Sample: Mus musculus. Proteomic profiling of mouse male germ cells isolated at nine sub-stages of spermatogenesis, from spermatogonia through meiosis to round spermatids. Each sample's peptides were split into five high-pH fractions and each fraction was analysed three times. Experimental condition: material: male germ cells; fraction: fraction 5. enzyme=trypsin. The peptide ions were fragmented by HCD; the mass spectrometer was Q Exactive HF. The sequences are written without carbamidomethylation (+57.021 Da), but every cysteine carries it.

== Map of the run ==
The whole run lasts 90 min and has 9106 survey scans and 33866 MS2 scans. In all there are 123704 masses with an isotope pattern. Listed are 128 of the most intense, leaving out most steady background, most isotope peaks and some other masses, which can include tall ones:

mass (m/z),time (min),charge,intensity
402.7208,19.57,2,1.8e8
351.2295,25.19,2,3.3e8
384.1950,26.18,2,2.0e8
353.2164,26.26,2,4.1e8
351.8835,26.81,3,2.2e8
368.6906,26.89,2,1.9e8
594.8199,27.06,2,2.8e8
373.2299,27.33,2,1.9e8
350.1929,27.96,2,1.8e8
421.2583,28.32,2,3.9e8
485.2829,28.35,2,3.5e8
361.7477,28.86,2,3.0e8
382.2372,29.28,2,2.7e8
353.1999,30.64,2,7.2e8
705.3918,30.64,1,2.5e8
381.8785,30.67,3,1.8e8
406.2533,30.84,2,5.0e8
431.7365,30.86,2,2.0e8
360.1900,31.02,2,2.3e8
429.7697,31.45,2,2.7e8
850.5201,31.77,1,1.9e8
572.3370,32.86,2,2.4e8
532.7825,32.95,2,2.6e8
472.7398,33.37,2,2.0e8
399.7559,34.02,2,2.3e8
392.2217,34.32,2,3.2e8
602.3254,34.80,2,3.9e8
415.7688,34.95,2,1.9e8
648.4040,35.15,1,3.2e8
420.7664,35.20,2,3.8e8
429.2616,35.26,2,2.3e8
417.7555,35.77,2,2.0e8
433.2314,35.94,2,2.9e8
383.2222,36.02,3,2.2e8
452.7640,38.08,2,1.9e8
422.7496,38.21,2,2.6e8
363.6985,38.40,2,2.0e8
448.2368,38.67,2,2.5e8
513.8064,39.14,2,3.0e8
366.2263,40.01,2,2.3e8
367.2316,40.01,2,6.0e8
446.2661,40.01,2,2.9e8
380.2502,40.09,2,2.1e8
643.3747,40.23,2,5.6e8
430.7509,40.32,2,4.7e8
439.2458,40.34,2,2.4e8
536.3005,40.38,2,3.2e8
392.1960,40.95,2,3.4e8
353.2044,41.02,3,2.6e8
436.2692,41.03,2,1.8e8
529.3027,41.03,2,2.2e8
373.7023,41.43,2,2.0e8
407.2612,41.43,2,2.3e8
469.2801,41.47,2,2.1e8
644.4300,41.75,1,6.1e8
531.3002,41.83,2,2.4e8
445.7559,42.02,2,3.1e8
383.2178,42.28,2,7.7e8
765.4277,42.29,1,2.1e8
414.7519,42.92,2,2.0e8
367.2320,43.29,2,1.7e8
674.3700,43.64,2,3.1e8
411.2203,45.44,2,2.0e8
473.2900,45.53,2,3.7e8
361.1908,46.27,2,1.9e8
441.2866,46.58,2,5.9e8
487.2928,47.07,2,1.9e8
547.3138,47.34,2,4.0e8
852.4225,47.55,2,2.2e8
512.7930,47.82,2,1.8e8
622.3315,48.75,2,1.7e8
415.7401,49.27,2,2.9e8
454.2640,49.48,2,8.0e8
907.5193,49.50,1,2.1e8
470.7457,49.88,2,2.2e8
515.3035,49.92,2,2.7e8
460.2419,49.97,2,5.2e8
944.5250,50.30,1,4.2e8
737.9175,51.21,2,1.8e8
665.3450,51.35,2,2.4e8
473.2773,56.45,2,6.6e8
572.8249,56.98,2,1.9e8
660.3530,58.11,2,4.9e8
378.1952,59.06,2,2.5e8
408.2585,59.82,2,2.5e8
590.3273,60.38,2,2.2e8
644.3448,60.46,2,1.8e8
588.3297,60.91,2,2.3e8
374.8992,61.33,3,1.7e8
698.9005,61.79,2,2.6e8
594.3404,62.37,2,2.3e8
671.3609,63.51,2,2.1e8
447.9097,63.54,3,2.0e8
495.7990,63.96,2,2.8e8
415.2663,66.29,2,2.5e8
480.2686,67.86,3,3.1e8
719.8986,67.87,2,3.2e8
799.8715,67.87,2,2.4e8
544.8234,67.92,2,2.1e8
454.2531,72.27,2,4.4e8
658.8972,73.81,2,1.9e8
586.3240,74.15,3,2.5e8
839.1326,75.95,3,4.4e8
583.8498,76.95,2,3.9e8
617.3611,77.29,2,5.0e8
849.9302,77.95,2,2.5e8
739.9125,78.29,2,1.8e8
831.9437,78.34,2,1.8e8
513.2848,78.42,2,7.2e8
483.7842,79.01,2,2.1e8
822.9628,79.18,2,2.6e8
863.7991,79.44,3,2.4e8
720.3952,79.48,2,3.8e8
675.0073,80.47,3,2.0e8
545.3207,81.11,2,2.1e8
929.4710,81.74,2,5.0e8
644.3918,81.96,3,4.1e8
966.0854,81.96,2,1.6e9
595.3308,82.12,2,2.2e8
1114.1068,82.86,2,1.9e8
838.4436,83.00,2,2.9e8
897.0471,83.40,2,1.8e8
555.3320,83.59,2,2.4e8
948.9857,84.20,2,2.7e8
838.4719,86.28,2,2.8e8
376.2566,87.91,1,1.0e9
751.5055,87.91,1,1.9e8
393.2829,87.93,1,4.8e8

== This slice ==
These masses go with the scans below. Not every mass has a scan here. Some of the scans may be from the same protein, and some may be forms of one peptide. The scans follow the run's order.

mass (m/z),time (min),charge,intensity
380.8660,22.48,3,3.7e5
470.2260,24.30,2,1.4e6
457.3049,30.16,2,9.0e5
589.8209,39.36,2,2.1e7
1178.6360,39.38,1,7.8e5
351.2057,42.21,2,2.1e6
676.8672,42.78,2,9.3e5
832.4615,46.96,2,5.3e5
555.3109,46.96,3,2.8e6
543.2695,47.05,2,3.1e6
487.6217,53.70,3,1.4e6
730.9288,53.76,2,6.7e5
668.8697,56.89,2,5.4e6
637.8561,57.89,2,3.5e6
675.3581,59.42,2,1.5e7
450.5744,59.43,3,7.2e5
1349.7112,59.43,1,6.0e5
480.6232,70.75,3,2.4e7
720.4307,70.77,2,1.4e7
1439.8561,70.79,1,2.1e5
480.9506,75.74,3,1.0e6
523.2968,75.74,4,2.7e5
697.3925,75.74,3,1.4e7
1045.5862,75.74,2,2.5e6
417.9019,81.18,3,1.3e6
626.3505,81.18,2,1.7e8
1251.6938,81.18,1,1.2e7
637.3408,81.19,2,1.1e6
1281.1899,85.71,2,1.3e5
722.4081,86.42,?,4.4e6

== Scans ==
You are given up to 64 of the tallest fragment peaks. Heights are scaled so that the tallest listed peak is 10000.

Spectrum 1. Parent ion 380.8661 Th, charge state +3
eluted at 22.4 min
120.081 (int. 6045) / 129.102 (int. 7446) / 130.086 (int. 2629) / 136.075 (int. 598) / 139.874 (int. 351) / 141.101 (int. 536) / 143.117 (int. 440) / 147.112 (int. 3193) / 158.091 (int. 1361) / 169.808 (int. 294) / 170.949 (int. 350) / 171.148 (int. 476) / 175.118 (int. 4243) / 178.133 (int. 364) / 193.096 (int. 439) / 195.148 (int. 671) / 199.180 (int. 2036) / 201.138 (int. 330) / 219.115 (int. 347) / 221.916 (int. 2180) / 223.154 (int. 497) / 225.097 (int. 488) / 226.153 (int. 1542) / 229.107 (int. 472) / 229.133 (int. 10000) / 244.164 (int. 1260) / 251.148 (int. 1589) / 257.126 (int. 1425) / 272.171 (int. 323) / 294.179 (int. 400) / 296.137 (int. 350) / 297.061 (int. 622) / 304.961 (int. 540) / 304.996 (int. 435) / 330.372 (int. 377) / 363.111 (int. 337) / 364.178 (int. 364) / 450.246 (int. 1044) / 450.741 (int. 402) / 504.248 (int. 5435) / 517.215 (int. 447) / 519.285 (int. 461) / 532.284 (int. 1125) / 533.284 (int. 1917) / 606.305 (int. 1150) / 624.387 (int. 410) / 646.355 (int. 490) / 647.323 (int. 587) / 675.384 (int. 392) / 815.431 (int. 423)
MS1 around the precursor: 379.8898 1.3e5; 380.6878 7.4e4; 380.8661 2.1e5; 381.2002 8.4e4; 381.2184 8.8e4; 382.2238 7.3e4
Ions assigned: none
Rank 1: unassigned

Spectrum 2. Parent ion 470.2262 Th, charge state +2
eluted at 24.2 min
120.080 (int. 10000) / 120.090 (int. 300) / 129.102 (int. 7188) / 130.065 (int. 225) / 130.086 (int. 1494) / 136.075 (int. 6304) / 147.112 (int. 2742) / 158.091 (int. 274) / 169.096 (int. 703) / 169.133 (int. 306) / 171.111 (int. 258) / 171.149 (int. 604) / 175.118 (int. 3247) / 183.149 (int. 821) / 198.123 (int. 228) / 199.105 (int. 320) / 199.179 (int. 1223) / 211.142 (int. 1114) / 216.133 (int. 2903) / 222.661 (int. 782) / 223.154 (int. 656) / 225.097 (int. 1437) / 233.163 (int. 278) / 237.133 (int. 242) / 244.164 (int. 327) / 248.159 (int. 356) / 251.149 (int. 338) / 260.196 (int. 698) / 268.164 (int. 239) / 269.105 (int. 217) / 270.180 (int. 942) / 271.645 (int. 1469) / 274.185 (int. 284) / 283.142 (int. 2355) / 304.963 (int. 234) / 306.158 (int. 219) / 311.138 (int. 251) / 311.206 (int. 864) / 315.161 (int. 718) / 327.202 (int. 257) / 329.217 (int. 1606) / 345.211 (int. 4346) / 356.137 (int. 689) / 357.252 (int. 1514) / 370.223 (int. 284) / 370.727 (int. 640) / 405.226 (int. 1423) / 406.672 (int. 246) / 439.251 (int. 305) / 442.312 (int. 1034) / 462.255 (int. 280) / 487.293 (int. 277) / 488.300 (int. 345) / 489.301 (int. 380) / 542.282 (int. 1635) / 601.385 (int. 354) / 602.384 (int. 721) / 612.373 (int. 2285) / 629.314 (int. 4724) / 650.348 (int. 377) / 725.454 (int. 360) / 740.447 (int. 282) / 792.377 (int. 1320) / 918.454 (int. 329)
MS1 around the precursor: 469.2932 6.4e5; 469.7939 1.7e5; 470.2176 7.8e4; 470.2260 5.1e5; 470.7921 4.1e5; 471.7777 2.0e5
Ions assigned: 175.12 y1; 274.19 y2; 405.23 y3; 542.28 y4; 271.65 y4 2+; 629.31 y5; 315.16 y5 2+; 792.38 y6; 311.14 b2; 158.09 y1-NH3; 306.16 y5-H2O 2+; 283.14 a2; 225.10 int SH; 269.11 int HM; 356.14 int SHM; 120.08 F immonium; 136.08 Y immonium
Rank 1: FYSHMVR
Confidence: very strong, 99%
Runners-up: -

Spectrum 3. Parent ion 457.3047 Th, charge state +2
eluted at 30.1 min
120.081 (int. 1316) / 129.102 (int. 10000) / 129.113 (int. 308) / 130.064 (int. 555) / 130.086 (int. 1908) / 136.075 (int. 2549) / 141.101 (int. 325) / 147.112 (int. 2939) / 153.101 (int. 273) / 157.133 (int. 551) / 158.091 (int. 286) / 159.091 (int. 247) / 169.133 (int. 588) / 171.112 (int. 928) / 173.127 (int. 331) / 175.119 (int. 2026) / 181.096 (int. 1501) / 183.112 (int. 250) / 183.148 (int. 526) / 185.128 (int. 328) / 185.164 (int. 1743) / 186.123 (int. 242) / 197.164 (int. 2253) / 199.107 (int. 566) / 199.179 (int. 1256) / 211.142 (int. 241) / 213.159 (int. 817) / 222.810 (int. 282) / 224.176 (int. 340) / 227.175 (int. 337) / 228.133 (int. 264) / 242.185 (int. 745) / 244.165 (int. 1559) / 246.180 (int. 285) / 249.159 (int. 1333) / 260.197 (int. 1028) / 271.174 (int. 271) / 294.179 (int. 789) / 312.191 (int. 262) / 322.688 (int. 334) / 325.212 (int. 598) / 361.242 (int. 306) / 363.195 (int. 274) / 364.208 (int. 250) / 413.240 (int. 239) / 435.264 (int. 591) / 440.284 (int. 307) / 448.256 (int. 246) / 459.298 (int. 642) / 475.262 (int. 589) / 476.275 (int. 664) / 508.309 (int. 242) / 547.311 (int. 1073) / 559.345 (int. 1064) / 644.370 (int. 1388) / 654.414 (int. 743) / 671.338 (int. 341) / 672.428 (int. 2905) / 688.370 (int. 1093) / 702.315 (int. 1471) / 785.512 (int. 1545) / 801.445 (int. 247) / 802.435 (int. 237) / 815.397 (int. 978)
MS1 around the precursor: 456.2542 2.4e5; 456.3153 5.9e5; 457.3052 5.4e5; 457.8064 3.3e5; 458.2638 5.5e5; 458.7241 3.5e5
Ions assigned: 147.11 y1; 260.20 y2; 361.24 y3; 559.35 y5; 672.43 y6; 785.51 y7; 242.19 b2; 654.41 b6; 129.10 y1-H2O; 130.09 y1-NH3; 440.28 y4-H2O; 271.17 y5-H2O 2+; 224.18 b2-H2O; 294.18 int LTP-H2O; 312.19 int LTP; 413.24 int LTPT
Rank 1: KILTPTLK
Confidence: very strong, 99%
Runners-up: -

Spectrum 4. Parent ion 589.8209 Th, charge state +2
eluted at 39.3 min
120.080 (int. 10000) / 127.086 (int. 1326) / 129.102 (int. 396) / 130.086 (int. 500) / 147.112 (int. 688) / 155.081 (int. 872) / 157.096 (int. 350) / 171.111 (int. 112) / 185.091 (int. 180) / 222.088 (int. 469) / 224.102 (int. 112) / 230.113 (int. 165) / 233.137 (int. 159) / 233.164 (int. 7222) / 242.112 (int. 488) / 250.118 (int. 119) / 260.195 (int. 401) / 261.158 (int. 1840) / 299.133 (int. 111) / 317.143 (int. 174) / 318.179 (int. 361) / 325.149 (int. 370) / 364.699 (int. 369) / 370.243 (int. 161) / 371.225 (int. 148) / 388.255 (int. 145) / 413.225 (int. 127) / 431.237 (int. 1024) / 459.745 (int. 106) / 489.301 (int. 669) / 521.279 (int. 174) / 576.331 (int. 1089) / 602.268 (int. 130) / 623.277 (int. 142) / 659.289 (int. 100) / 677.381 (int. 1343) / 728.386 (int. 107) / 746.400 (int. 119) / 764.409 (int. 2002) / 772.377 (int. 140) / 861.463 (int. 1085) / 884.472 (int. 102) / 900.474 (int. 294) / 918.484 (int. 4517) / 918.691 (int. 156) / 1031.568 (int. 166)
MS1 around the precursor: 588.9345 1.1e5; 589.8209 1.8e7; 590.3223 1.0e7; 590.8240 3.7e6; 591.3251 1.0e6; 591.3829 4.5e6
Ions assigned: 147.11 y1; 260.20 y2; 388.26 y3; 489.30 y4; 576.33 y5; 677.38 y6; 764.41 y7; 861.46 y8; 431.24 y8 2+; 918.48 y9; 459.75 y9 2+; 1031.57 y10; 261.16 b2; 318.18 b3; 129.10 y1-H2O; 130.09 y1-NH3; 370.24 y3-H2O; 371.23 y3-NH3; 746.40 y7-H2O; 900.47 y9-H2O; 233.16 a2; 127.09 int GP-CO; 155.08 int GP; 157.10 int PS-CO; 171.11 int LG; 185.09 int PS; 224.10 int GPS-H2O; 230.11 int TQ; 242.11 int GPS; 299.13 int STQ-H2O; 317.14 int STQ; 120.08 F immonium
Rank 1: FLGPSTSTQIK
Confidence: very strong, 99%
Runners-up: -

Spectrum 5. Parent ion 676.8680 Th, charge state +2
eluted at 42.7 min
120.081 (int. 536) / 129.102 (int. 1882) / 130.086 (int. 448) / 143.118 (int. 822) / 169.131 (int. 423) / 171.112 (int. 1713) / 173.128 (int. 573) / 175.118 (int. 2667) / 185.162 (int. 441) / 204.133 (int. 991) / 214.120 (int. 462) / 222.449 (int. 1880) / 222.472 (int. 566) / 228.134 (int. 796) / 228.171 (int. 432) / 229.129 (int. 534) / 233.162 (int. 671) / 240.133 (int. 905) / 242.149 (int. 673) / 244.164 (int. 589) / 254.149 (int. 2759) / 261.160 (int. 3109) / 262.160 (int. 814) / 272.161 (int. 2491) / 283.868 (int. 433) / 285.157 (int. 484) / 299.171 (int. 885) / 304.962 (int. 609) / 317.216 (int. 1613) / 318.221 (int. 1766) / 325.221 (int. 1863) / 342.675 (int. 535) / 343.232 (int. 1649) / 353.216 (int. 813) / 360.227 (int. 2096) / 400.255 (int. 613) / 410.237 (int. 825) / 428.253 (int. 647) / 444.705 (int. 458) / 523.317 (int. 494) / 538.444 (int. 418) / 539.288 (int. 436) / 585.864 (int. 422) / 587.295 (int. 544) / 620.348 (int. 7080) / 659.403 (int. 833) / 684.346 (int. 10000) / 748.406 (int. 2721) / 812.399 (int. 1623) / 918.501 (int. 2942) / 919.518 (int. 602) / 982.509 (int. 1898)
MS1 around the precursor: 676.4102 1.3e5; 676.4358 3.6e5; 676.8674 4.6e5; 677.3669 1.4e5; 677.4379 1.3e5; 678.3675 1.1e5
Ions assigned: 175.12 y1; 587.30 y5; 684.35 y6; 342.68 y6 2+; 812.40 y7; 982.51 y9; 171.11 b2; 272.16 b3; 428.25 b5; 620.35 y6-CH4SO; 748.41 y7-CH4SO; 254.15 b3-H2O; 353.22 b4-H2O; 410.24 b5-H2O; 523.32 b6-H2O; 143.12 a2; 244.16 a3; 400.26 a5; 299.17 int GLQ
Rank 1: IGTVGLQPPAM(ox)PR
Confidence: very strong, 99%
Runners-up: -

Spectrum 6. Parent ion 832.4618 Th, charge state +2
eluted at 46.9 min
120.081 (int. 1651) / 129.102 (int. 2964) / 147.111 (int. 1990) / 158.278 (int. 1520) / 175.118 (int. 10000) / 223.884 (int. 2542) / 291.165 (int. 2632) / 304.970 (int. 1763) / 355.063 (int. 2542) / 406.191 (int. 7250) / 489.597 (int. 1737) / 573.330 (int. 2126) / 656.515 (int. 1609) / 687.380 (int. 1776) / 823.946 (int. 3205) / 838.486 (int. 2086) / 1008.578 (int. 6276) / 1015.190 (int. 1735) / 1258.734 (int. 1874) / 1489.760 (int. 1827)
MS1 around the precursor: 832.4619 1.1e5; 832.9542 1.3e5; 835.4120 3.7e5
Ions assigned: 147.11 y1; 291.17 y3; 406.19 y4; 838.49 b8; 1008.58 b10; 573.33 b11 2+; 1258.73 b12; 687.38 b13 2+; 129.10 y1-H2O; 823.95 parent-NH3 2+
Rank 1: RVNVNVGVLGHIDSGK
Confidence: strong, 90%
Runners-up: -

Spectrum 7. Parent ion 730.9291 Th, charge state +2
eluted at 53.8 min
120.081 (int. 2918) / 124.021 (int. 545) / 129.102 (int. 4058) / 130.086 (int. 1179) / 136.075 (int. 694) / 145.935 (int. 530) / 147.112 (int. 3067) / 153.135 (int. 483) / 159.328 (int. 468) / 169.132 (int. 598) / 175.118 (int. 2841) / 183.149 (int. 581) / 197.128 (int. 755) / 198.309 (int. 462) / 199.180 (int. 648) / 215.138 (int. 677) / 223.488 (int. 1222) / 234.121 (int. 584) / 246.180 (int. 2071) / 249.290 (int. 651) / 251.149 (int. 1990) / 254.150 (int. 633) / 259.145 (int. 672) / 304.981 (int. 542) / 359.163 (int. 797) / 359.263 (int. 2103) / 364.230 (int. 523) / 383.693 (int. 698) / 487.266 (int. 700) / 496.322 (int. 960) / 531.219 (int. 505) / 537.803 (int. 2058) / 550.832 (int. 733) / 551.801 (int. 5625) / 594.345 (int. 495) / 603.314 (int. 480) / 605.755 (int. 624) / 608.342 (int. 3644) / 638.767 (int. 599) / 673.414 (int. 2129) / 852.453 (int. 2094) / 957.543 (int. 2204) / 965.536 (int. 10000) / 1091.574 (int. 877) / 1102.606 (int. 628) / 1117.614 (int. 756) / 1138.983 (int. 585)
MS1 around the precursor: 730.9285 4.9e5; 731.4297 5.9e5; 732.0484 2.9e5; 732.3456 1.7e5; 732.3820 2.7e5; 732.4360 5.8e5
Ions assigned: 147.11 y1; 246.18 y2; 359.26 y3; 496.32 y4; 673.41 y12 2+; 359.16 b3; 852.45 b8; 965.54 b9; 551.80 b10 2+; 608.34 b11 2+; 129.10 y1-H2O; 130.09 y1-NH3; 169.13 int PV-CO; 197.13 int PV; 251.15 int LH; 364.23 int LHL
Rank 1: DSRPLSPVLHLVK
Confidence: very strong, 99%
Runners-up: -

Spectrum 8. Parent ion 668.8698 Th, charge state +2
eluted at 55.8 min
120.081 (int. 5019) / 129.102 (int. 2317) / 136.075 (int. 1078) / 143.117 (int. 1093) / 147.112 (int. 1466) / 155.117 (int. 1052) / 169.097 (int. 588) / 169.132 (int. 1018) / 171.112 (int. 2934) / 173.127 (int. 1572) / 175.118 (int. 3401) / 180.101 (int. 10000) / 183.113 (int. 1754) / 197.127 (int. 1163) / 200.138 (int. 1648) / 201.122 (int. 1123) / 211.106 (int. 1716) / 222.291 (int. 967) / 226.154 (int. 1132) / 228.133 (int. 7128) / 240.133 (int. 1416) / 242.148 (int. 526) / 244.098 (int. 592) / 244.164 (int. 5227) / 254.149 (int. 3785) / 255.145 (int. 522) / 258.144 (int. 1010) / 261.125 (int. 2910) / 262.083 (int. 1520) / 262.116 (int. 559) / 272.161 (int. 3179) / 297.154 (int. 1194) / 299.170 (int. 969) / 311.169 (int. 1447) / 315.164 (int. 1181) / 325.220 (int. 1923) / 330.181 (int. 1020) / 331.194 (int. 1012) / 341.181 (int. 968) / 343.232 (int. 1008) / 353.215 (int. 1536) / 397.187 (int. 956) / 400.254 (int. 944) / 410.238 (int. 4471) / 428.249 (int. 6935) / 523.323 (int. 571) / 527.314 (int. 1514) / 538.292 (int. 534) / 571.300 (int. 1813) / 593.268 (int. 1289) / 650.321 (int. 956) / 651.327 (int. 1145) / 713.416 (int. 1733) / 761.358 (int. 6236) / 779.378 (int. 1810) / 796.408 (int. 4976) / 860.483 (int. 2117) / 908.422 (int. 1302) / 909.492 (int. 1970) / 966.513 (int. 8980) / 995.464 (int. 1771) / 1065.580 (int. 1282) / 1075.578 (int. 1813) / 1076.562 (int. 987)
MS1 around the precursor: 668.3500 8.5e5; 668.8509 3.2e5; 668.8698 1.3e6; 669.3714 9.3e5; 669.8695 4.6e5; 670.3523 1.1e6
Against scan 5, the neutral mass is about 16.00 Da lighter. Recurring here: scan 5's b2, b3, b5 and y1. Shifted by that mass: that scan's y5 to 571.30, y7 to 796.41, y9 to 966.51.
Ions assigned: 175.12 y1; 571.30 y5; 796.41 y7; 909.49 y8; 966.51 y9; 171.11 b2; 272.16 b3; 428.25 b5; 1065.58 b11; 255.15 y2-NH3; 651.33 y6-NH3; 779.38 y7-NH3; 254.15 b3-H2O; 353.22 b4-H2O; 410.24 b5-H2O; 523.32 b6-H2O; 143.12 a2; 244.16 a3; 400.25 a5; 169.10 int PA; 173.13 int TV-CO; 183.11 int TV-H2O; 201.12 int TV; 240.13 int GTV-H2O; 242.15 int LQ; 258.14 int GTV; 299.17 int GLQ; 315.16 int GTVG; 397.19 int PPAM
Rank 1: IGTVGLQPPAMPR
Confidence: very strong, 99%
Runners-up: -

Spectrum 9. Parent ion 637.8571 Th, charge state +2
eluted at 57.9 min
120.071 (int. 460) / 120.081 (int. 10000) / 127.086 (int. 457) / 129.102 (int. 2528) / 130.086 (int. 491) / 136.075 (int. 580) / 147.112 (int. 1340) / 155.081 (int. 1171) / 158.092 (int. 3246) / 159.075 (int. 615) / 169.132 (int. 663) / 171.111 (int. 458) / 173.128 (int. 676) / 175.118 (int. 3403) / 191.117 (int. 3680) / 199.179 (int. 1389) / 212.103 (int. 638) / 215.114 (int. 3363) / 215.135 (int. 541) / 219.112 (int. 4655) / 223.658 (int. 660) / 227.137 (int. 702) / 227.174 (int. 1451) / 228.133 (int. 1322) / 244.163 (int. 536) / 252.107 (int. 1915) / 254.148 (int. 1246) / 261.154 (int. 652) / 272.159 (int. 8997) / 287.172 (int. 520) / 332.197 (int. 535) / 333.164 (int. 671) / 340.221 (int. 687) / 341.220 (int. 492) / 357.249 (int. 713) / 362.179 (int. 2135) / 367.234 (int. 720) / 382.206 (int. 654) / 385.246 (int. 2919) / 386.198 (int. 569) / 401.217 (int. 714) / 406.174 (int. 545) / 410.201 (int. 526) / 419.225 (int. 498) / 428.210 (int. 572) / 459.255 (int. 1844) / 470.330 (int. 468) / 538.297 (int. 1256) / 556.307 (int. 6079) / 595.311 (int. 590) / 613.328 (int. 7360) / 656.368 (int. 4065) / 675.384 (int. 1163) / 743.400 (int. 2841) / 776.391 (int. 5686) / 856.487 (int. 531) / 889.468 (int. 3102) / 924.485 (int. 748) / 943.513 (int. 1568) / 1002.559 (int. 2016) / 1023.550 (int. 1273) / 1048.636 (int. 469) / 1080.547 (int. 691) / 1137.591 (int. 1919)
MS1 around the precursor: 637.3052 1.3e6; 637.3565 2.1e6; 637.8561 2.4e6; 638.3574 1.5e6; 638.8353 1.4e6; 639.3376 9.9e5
Ions assigned: 147.11 y1; 656.37 y6; 743.40 y7; 856.49 y8; 943.51 y9; 219.11 b2; 332.20 b3; 419.23 b4; 129.10 y1-H2O; 130.09 y1-NH3; 386.20 y3-NH3; 401.22 b4-H2O; 191.12 a2; 254.15 int PGV; 382.21 int PGVQ; 120.08 F immonium
Rank 1: FALSLSPGVQQK
Confidence: strong, 95%
Runners-up: -
Looks chimeric with: TGILLYGPPGTGK/2 at m/z 637.36, with 159.08 b2; 272.16 b3; 459.26 y5; 556.31 y6; 613.33 y7; 776.39 y8; 889.47 y9; 1002.56 y10

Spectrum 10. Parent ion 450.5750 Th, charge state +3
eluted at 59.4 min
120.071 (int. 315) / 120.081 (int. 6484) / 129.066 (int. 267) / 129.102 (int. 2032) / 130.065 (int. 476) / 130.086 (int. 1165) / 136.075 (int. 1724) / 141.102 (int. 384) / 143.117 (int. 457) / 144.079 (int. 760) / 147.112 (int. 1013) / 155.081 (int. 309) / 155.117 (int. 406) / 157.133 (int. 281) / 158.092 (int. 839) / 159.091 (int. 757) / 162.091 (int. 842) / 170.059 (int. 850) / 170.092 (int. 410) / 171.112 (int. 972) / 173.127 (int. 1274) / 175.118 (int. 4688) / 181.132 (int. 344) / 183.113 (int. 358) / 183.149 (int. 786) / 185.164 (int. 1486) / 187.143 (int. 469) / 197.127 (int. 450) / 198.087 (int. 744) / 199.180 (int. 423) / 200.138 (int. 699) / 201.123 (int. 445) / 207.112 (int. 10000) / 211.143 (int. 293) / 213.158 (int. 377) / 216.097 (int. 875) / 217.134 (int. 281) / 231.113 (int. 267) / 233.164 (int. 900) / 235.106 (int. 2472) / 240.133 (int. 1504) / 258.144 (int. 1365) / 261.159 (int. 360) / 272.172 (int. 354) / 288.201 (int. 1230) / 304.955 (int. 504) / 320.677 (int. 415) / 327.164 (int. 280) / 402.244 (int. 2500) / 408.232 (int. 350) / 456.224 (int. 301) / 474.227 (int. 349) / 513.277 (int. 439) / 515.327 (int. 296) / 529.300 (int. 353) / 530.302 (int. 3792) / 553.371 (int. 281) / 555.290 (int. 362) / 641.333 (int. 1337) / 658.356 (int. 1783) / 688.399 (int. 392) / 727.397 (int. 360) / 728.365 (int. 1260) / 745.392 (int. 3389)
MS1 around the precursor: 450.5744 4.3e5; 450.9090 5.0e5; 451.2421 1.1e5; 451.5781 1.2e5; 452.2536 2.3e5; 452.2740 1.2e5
Ions assigned: 175.12 y1; 288.20 y2; 402.24 y3; 530.30 y4; 658.36 y5; 745.39 y6; 235.11 b2; 158.09 y1-NH3; 513.28 y4-NH3; 641.33 y5-NH3; 728.37 y6-NH3; 207.11 a2; 143.12 int LG-CO; 171.11 int LG; 173.13 int SI-CO; 183.11 int SI-H2O; 198.09 int SQ-H2O; 201.12 int SI; 216.10 int SQ; 233.16 int FL-CO; 240.13 int LGS-H2O; 258.14 int LGS; 261.16 int FL; 120.08 F immonium
Rank 1: SFLGSISQQNIR
Confidence: very strong, 99%
Runners-up: -

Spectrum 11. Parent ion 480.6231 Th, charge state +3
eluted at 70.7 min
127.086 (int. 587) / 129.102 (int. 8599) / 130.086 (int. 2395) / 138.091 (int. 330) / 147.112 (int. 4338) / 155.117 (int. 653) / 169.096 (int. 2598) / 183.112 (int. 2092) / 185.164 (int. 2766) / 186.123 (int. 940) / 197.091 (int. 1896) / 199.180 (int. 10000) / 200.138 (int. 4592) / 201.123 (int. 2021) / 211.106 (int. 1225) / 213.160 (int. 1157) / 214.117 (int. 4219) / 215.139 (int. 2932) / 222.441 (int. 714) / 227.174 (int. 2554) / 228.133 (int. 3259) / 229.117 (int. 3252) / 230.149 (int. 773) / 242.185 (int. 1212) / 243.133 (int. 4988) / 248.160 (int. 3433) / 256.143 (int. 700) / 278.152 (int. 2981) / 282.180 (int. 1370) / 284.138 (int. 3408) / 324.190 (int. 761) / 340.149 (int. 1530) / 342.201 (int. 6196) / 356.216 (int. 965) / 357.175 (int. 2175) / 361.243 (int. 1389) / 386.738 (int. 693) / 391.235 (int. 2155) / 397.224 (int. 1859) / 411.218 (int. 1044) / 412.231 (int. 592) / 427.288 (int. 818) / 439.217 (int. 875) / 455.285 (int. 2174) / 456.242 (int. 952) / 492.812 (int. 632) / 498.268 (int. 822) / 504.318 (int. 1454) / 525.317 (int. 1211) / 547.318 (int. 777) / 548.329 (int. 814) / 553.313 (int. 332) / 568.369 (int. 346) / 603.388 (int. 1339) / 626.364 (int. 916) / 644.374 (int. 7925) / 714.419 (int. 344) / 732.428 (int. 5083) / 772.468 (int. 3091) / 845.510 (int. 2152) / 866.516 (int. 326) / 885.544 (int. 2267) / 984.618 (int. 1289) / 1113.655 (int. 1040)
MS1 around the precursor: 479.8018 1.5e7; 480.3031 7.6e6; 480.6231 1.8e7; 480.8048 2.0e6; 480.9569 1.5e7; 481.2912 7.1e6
Ions assigned: 147.11 y1; 248.16 y2; 361.24 y3; 547.32 y4; 644.37 y5; 772.47 y6; 386.74 y6 2+; 885.54 y7; 984.62 y8; 492.81 y8 2+; 1113.66 y9; 214.12 b2; 456.24 b4; 129.10 y1-H2O; 130.09 y1-NH3; 230.15 y2-H2O; 626.36 y5-H2O; 548.33 y9-H2O 2+; 197.09 b2-NH3; 439.22 b4-NH3; 186.12 a2; 357.18 int NLE; 397.22 int PWI; 412.23 int KPW; 498.27 int PWIT; 525.32 int IKPW
Rank 1: VNLEVIKPWITK
Confidence: very strong, 99%
Runners-up: -
Looks chimeric with: IVEILLMK/2 at m/z 479.80, with 213.16 b2; 278.15 y2; 342.20 b3; 391.24 y3; 455.29 b4; 504.32 y4; 568.37 b5; 845.51 y7

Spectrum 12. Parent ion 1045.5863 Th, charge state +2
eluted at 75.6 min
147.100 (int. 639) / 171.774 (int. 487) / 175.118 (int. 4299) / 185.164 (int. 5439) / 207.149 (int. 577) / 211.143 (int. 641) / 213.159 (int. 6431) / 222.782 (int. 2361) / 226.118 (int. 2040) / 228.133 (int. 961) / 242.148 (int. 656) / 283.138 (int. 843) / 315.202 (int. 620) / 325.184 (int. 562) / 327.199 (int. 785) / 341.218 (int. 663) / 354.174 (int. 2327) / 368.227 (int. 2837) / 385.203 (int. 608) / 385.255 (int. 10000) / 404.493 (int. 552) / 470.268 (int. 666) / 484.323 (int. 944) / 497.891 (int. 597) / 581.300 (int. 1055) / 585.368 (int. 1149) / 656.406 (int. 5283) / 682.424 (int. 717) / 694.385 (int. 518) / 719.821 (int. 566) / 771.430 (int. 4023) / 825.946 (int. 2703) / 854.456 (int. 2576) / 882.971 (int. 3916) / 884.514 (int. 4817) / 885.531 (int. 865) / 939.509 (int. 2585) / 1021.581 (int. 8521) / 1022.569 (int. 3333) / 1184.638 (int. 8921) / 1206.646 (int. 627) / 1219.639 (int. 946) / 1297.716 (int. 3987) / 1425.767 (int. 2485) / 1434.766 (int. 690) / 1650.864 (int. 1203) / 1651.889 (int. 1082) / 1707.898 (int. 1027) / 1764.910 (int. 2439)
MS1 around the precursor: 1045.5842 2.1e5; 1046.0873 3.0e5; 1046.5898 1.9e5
Ions assigned: 175.12 y1; 385.26 y3; 484.32 y4; 585.37 y5; 656.41 y6; 771.43 y7; 884.51 y8; 1021.58 y9; 1184.64 y10; 1297.72 y11; 1425.77 y12; 1650.86 y14; 825.95 y14 2+; 1707.90 y15; 854.46 y15 2+; 1764.91 y16; 882.97 y16 2+; 939.51 y17 2+; 213.16 b2; 1206.65 b11; 1434.77 b13; 368.23 y3-NH3; 185.16 a2; 211.14 int PL; 226.12 int PQ; 228.13 int IGG; 242.15 int QL; 283.14 int GPQ; 325.18 int IGGP; 327.20 int VIGG; 354.17 int PQQ
Rank 1: LVIGGPQQLYHLDATVPLR
Confidence: very strong, 99%
Runners-up: -

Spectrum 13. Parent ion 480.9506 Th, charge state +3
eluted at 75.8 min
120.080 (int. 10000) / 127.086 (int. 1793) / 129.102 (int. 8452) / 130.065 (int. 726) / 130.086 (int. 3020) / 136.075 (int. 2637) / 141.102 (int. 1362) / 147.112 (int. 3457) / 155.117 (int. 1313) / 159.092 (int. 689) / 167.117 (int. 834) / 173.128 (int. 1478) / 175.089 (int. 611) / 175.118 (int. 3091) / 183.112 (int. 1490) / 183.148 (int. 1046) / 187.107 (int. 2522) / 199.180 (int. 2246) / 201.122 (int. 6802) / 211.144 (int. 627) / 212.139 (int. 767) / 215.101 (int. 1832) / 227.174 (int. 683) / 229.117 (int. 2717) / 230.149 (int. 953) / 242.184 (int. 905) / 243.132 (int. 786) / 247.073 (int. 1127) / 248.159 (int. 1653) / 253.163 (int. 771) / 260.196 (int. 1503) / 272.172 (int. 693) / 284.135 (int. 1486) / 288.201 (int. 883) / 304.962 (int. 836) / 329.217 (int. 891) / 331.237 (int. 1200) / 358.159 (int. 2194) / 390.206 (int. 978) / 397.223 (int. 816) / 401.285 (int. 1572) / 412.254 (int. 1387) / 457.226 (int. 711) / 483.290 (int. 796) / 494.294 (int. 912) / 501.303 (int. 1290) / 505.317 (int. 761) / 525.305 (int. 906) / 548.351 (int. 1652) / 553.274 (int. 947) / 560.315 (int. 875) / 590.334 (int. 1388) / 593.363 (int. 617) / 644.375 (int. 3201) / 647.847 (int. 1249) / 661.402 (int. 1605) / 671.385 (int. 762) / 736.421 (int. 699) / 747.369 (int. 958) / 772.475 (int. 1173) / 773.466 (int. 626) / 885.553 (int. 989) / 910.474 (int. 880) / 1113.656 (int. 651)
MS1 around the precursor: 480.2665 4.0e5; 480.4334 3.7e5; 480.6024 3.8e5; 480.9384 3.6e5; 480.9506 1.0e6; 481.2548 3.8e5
Relative to scan 11, the neutral mass is about 0.98 Da heavier. Recurring here: that scan's y1, y2, y5, y6, y7 and y9. Moved by the same mass: scan 11's b2 to 215.10, b4 to 457.23.
Ions assigned: 147.11 y1; 248.16 y2; 644.38 y5; 772.48 y6; 885.55 y7; 1113.66 y9; 671.39 y11 2+; 215.10 b2; 457.23 b4; 129.10 y1-H2O; 130.09 y1-NH3; 230.15 y2-H2O; 187.11 a2; 358.16 int N(deam)LE; 397.22 int PWI; 159.09 W immonium
Rank 1: VN(deam)LEVIKPWITK
Confidence: very strong, 99%
Runners-up: -

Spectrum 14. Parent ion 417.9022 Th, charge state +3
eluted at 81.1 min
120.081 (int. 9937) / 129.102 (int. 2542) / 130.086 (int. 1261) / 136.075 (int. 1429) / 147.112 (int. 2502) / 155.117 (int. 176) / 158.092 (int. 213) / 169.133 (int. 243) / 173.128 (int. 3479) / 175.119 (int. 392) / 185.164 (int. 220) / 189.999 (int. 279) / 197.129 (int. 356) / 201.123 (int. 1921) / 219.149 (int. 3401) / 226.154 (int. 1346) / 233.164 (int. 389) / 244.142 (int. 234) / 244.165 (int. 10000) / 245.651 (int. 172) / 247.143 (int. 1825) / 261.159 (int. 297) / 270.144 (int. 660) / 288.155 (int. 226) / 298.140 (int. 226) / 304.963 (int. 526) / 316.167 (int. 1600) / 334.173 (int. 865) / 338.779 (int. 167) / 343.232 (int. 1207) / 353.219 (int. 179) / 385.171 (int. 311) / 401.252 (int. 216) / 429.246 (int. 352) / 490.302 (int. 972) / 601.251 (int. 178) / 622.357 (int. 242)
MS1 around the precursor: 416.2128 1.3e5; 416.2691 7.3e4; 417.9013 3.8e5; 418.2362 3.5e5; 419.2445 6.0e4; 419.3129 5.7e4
Ions assigned: 147.11 y1; 244.17 y2; 343.23 y3; 490.30 y4; 245.65 y4 2+; 247.14 b2; 334.17 b3; 129.10 y1-H2O; 130.09 y1-NH3; 226.15 y2-H2O; 316.17 b3-H2O; 429.25 b4-H2O; 219.15 a2; 169.13 int VP-CO; 173.13 int SI-CO; 197.13 int VP; 201.12 int SI; 233.16 int LF-CO; 261.16 int LF; 270.14 int SIS-H2O; 288.16 int SIS; 120.08 F immonium
Rank 1: FVSISDLFVPK
Confidence: very strong, 99%
Runners-up: -

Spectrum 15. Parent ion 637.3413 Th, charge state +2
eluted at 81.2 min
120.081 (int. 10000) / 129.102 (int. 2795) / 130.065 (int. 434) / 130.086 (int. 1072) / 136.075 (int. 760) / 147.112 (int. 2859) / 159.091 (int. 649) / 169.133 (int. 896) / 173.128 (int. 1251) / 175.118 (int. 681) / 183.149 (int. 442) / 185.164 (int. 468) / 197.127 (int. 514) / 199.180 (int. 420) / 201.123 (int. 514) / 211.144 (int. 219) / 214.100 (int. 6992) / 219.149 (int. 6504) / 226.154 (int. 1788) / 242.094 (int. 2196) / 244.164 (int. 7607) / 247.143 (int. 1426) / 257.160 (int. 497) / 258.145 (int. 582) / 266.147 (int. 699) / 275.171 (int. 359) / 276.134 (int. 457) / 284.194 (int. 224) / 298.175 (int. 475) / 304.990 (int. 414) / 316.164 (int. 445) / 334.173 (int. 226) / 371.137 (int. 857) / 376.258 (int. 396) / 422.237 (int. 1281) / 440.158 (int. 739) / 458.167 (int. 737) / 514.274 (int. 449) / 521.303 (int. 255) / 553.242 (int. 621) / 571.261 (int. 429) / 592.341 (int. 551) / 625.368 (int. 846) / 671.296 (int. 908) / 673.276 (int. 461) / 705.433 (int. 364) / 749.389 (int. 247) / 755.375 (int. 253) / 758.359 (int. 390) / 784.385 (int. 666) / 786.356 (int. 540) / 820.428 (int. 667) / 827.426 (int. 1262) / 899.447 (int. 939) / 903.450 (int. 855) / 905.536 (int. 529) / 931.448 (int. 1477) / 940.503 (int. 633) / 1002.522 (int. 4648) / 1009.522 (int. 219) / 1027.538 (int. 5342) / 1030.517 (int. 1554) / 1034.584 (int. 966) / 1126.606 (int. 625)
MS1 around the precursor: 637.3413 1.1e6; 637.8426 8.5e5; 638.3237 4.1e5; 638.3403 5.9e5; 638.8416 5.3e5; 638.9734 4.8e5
Against scan 14, this peptide measures about 21.98 Da heavier. Shared peaks include scan 14's b2, b3, y1 and y2.
Ions assigned: 147.11 y1; 244.16 y2; 827.43 y7; 940.50 y8; 1027.54 y9; 514.27 y9 2+; 1126.61 y10; 247.14 b2; 334.17 b3; 671.30 b6; 784.39 b7; 931.45 b8; 1030.52 b9; 129.10 y1-H2O; 130.09 y1-NH3; 226.15 y2-H2O; 1009.52 y9-H2O; 316.16 b3-H2O; 219.15 a2; 903.45 a8; 1002.52 a9; 169.13 int VP-CO; 173.13 int SI-CO; 197.13 int VP; 201.12 int SI; 120.08 F immonium
Rank 1: FVSISDLFVPK + a sodium ion in place of a proton (+21.982 Da) (site open)
Confidence: strong, 90%
Runners-up: -

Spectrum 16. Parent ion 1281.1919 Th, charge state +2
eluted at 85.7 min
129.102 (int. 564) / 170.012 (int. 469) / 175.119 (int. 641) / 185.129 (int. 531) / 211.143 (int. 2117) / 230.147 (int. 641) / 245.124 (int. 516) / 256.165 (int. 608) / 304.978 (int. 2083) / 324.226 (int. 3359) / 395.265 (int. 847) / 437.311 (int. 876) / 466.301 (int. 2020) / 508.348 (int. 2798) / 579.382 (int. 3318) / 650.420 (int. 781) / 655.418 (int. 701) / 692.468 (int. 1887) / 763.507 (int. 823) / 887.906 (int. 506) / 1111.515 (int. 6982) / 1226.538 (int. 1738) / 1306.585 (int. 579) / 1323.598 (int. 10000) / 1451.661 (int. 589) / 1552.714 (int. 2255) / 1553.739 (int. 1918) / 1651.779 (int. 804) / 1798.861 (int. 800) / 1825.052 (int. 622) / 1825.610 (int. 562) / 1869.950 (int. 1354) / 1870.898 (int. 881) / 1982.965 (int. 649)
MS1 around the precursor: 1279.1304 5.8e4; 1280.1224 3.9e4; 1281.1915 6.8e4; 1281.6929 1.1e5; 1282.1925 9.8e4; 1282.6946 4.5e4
Ions assigned: 175.12 y1; 1111.52 y10; 1226.54 y11; 1323.60 y12; 1552.71 y14; 1651.78 y15; 1798.86 y16; 1869.95 y17; 1982.97 y18; 185.13 b2; 256.17 b3; 466.30 b5; 579.38 b6; 692.47 b7; 763.51 b8; 1306.59 y12-NH3; 211.14 int PL; 230.15 int TK; 324.23 int PLL; 395.27 int LAPL; 437.31 int PLLL; 508.35 int PLLLA; 655.42 int PLLLAF
Rank 1: ALAPLLLAFVTKPN(deam)GALETCSFAR
Confidence: very strong, 98%
Runners-up: -

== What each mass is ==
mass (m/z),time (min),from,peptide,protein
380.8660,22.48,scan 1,no label,-
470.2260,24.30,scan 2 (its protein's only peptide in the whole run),FYSHMVR,Eif4e2 (rests on one peptide)
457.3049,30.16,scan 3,KILTPTLK,Eefsec
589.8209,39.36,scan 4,FLGPSTSTQIK,Kctd18
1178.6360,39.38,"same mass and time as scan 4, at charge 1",FLGPSTSTQIK,Kctd18
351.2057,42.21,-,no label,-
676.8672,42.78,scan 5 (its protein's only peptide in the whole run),IGTVGLQPPAM(ox)PR,Kat7 (rests on one peptide)
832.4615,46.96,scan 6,RVNVNVGVLGHIDSGK,Eefsec
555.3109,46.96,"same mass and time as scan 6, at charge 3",RVNVNVGVLGHIDSGK,Eefsec
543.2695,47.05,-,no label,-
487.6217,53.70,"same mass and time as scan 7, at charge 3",DSRPLSPVLHLVK,Sec24b
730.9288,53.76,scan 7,DSRPLSPVLHLVK,Sec24b
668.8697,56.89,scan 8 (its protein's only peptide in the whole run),IGTVGLQPPAMPR,Kat7 (rests on one peptide)
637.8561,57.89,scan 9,FALSLSPGVQQK,Myd88
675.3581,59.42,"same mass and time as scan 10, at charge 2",SFLGSISQQNIR,Pih1d1
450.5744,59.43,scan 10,SFLGSISQQNIR,Pih1d1
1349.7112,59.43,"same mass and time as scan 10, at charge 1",SFLGSISQQNIR,Pih1d1
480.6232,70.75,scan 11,VNLEVIKPWITK,Srrm1
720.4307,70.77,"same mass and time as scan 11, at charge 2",VNLEVIKPWITK,Srrm1
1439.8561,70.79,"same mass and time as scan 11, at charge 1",VNLEVIKPWITK,Srrm1
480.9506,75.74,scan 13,VN(deam)LEVIKPWITK,Srrm1
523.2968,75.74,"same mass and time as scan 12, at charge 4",LVIGGPQQLYHLDATVPLR,Pih1d1
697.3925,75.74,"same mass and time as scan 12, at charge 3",LVIGGPQQLYHLDATVPLR,Pih1d1
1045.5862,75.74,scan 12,LVIGGPQQLYHLDATVPLR,Pih1d1
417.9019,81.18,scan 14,FVSISDLFVPK,Gdi2
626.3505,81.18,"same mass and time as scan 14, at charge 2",FVSISDLFVPK,Gdi2
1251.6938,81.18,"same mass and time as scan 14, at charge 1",FVSISDLFVPK,Gdi2
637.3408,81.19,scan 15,"FVSISDLFVPK and a sodium ion in place of a proton (+21.982 Da), position not fixed by the fragments",Gdi2
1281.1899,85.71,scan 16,ALAPLLLAFVTKPN(deam)GALETCSFAR,Rangap1
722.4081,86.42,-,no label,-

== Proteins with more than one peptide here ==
- Scans 3 and 6: 2 peptides of Selenocysteine-specific elongation factor (Eefsec, Q9JHW4). These scans cover residues 5-20 and 529-536 of its 583 residues.
- Scans 10 and 12: 2 peptides of PIH1 domain-containing protein 1 (Pih1d1, Q9CQJ2). These scans cover residues 169-180 and 244-262 of its 290 residues.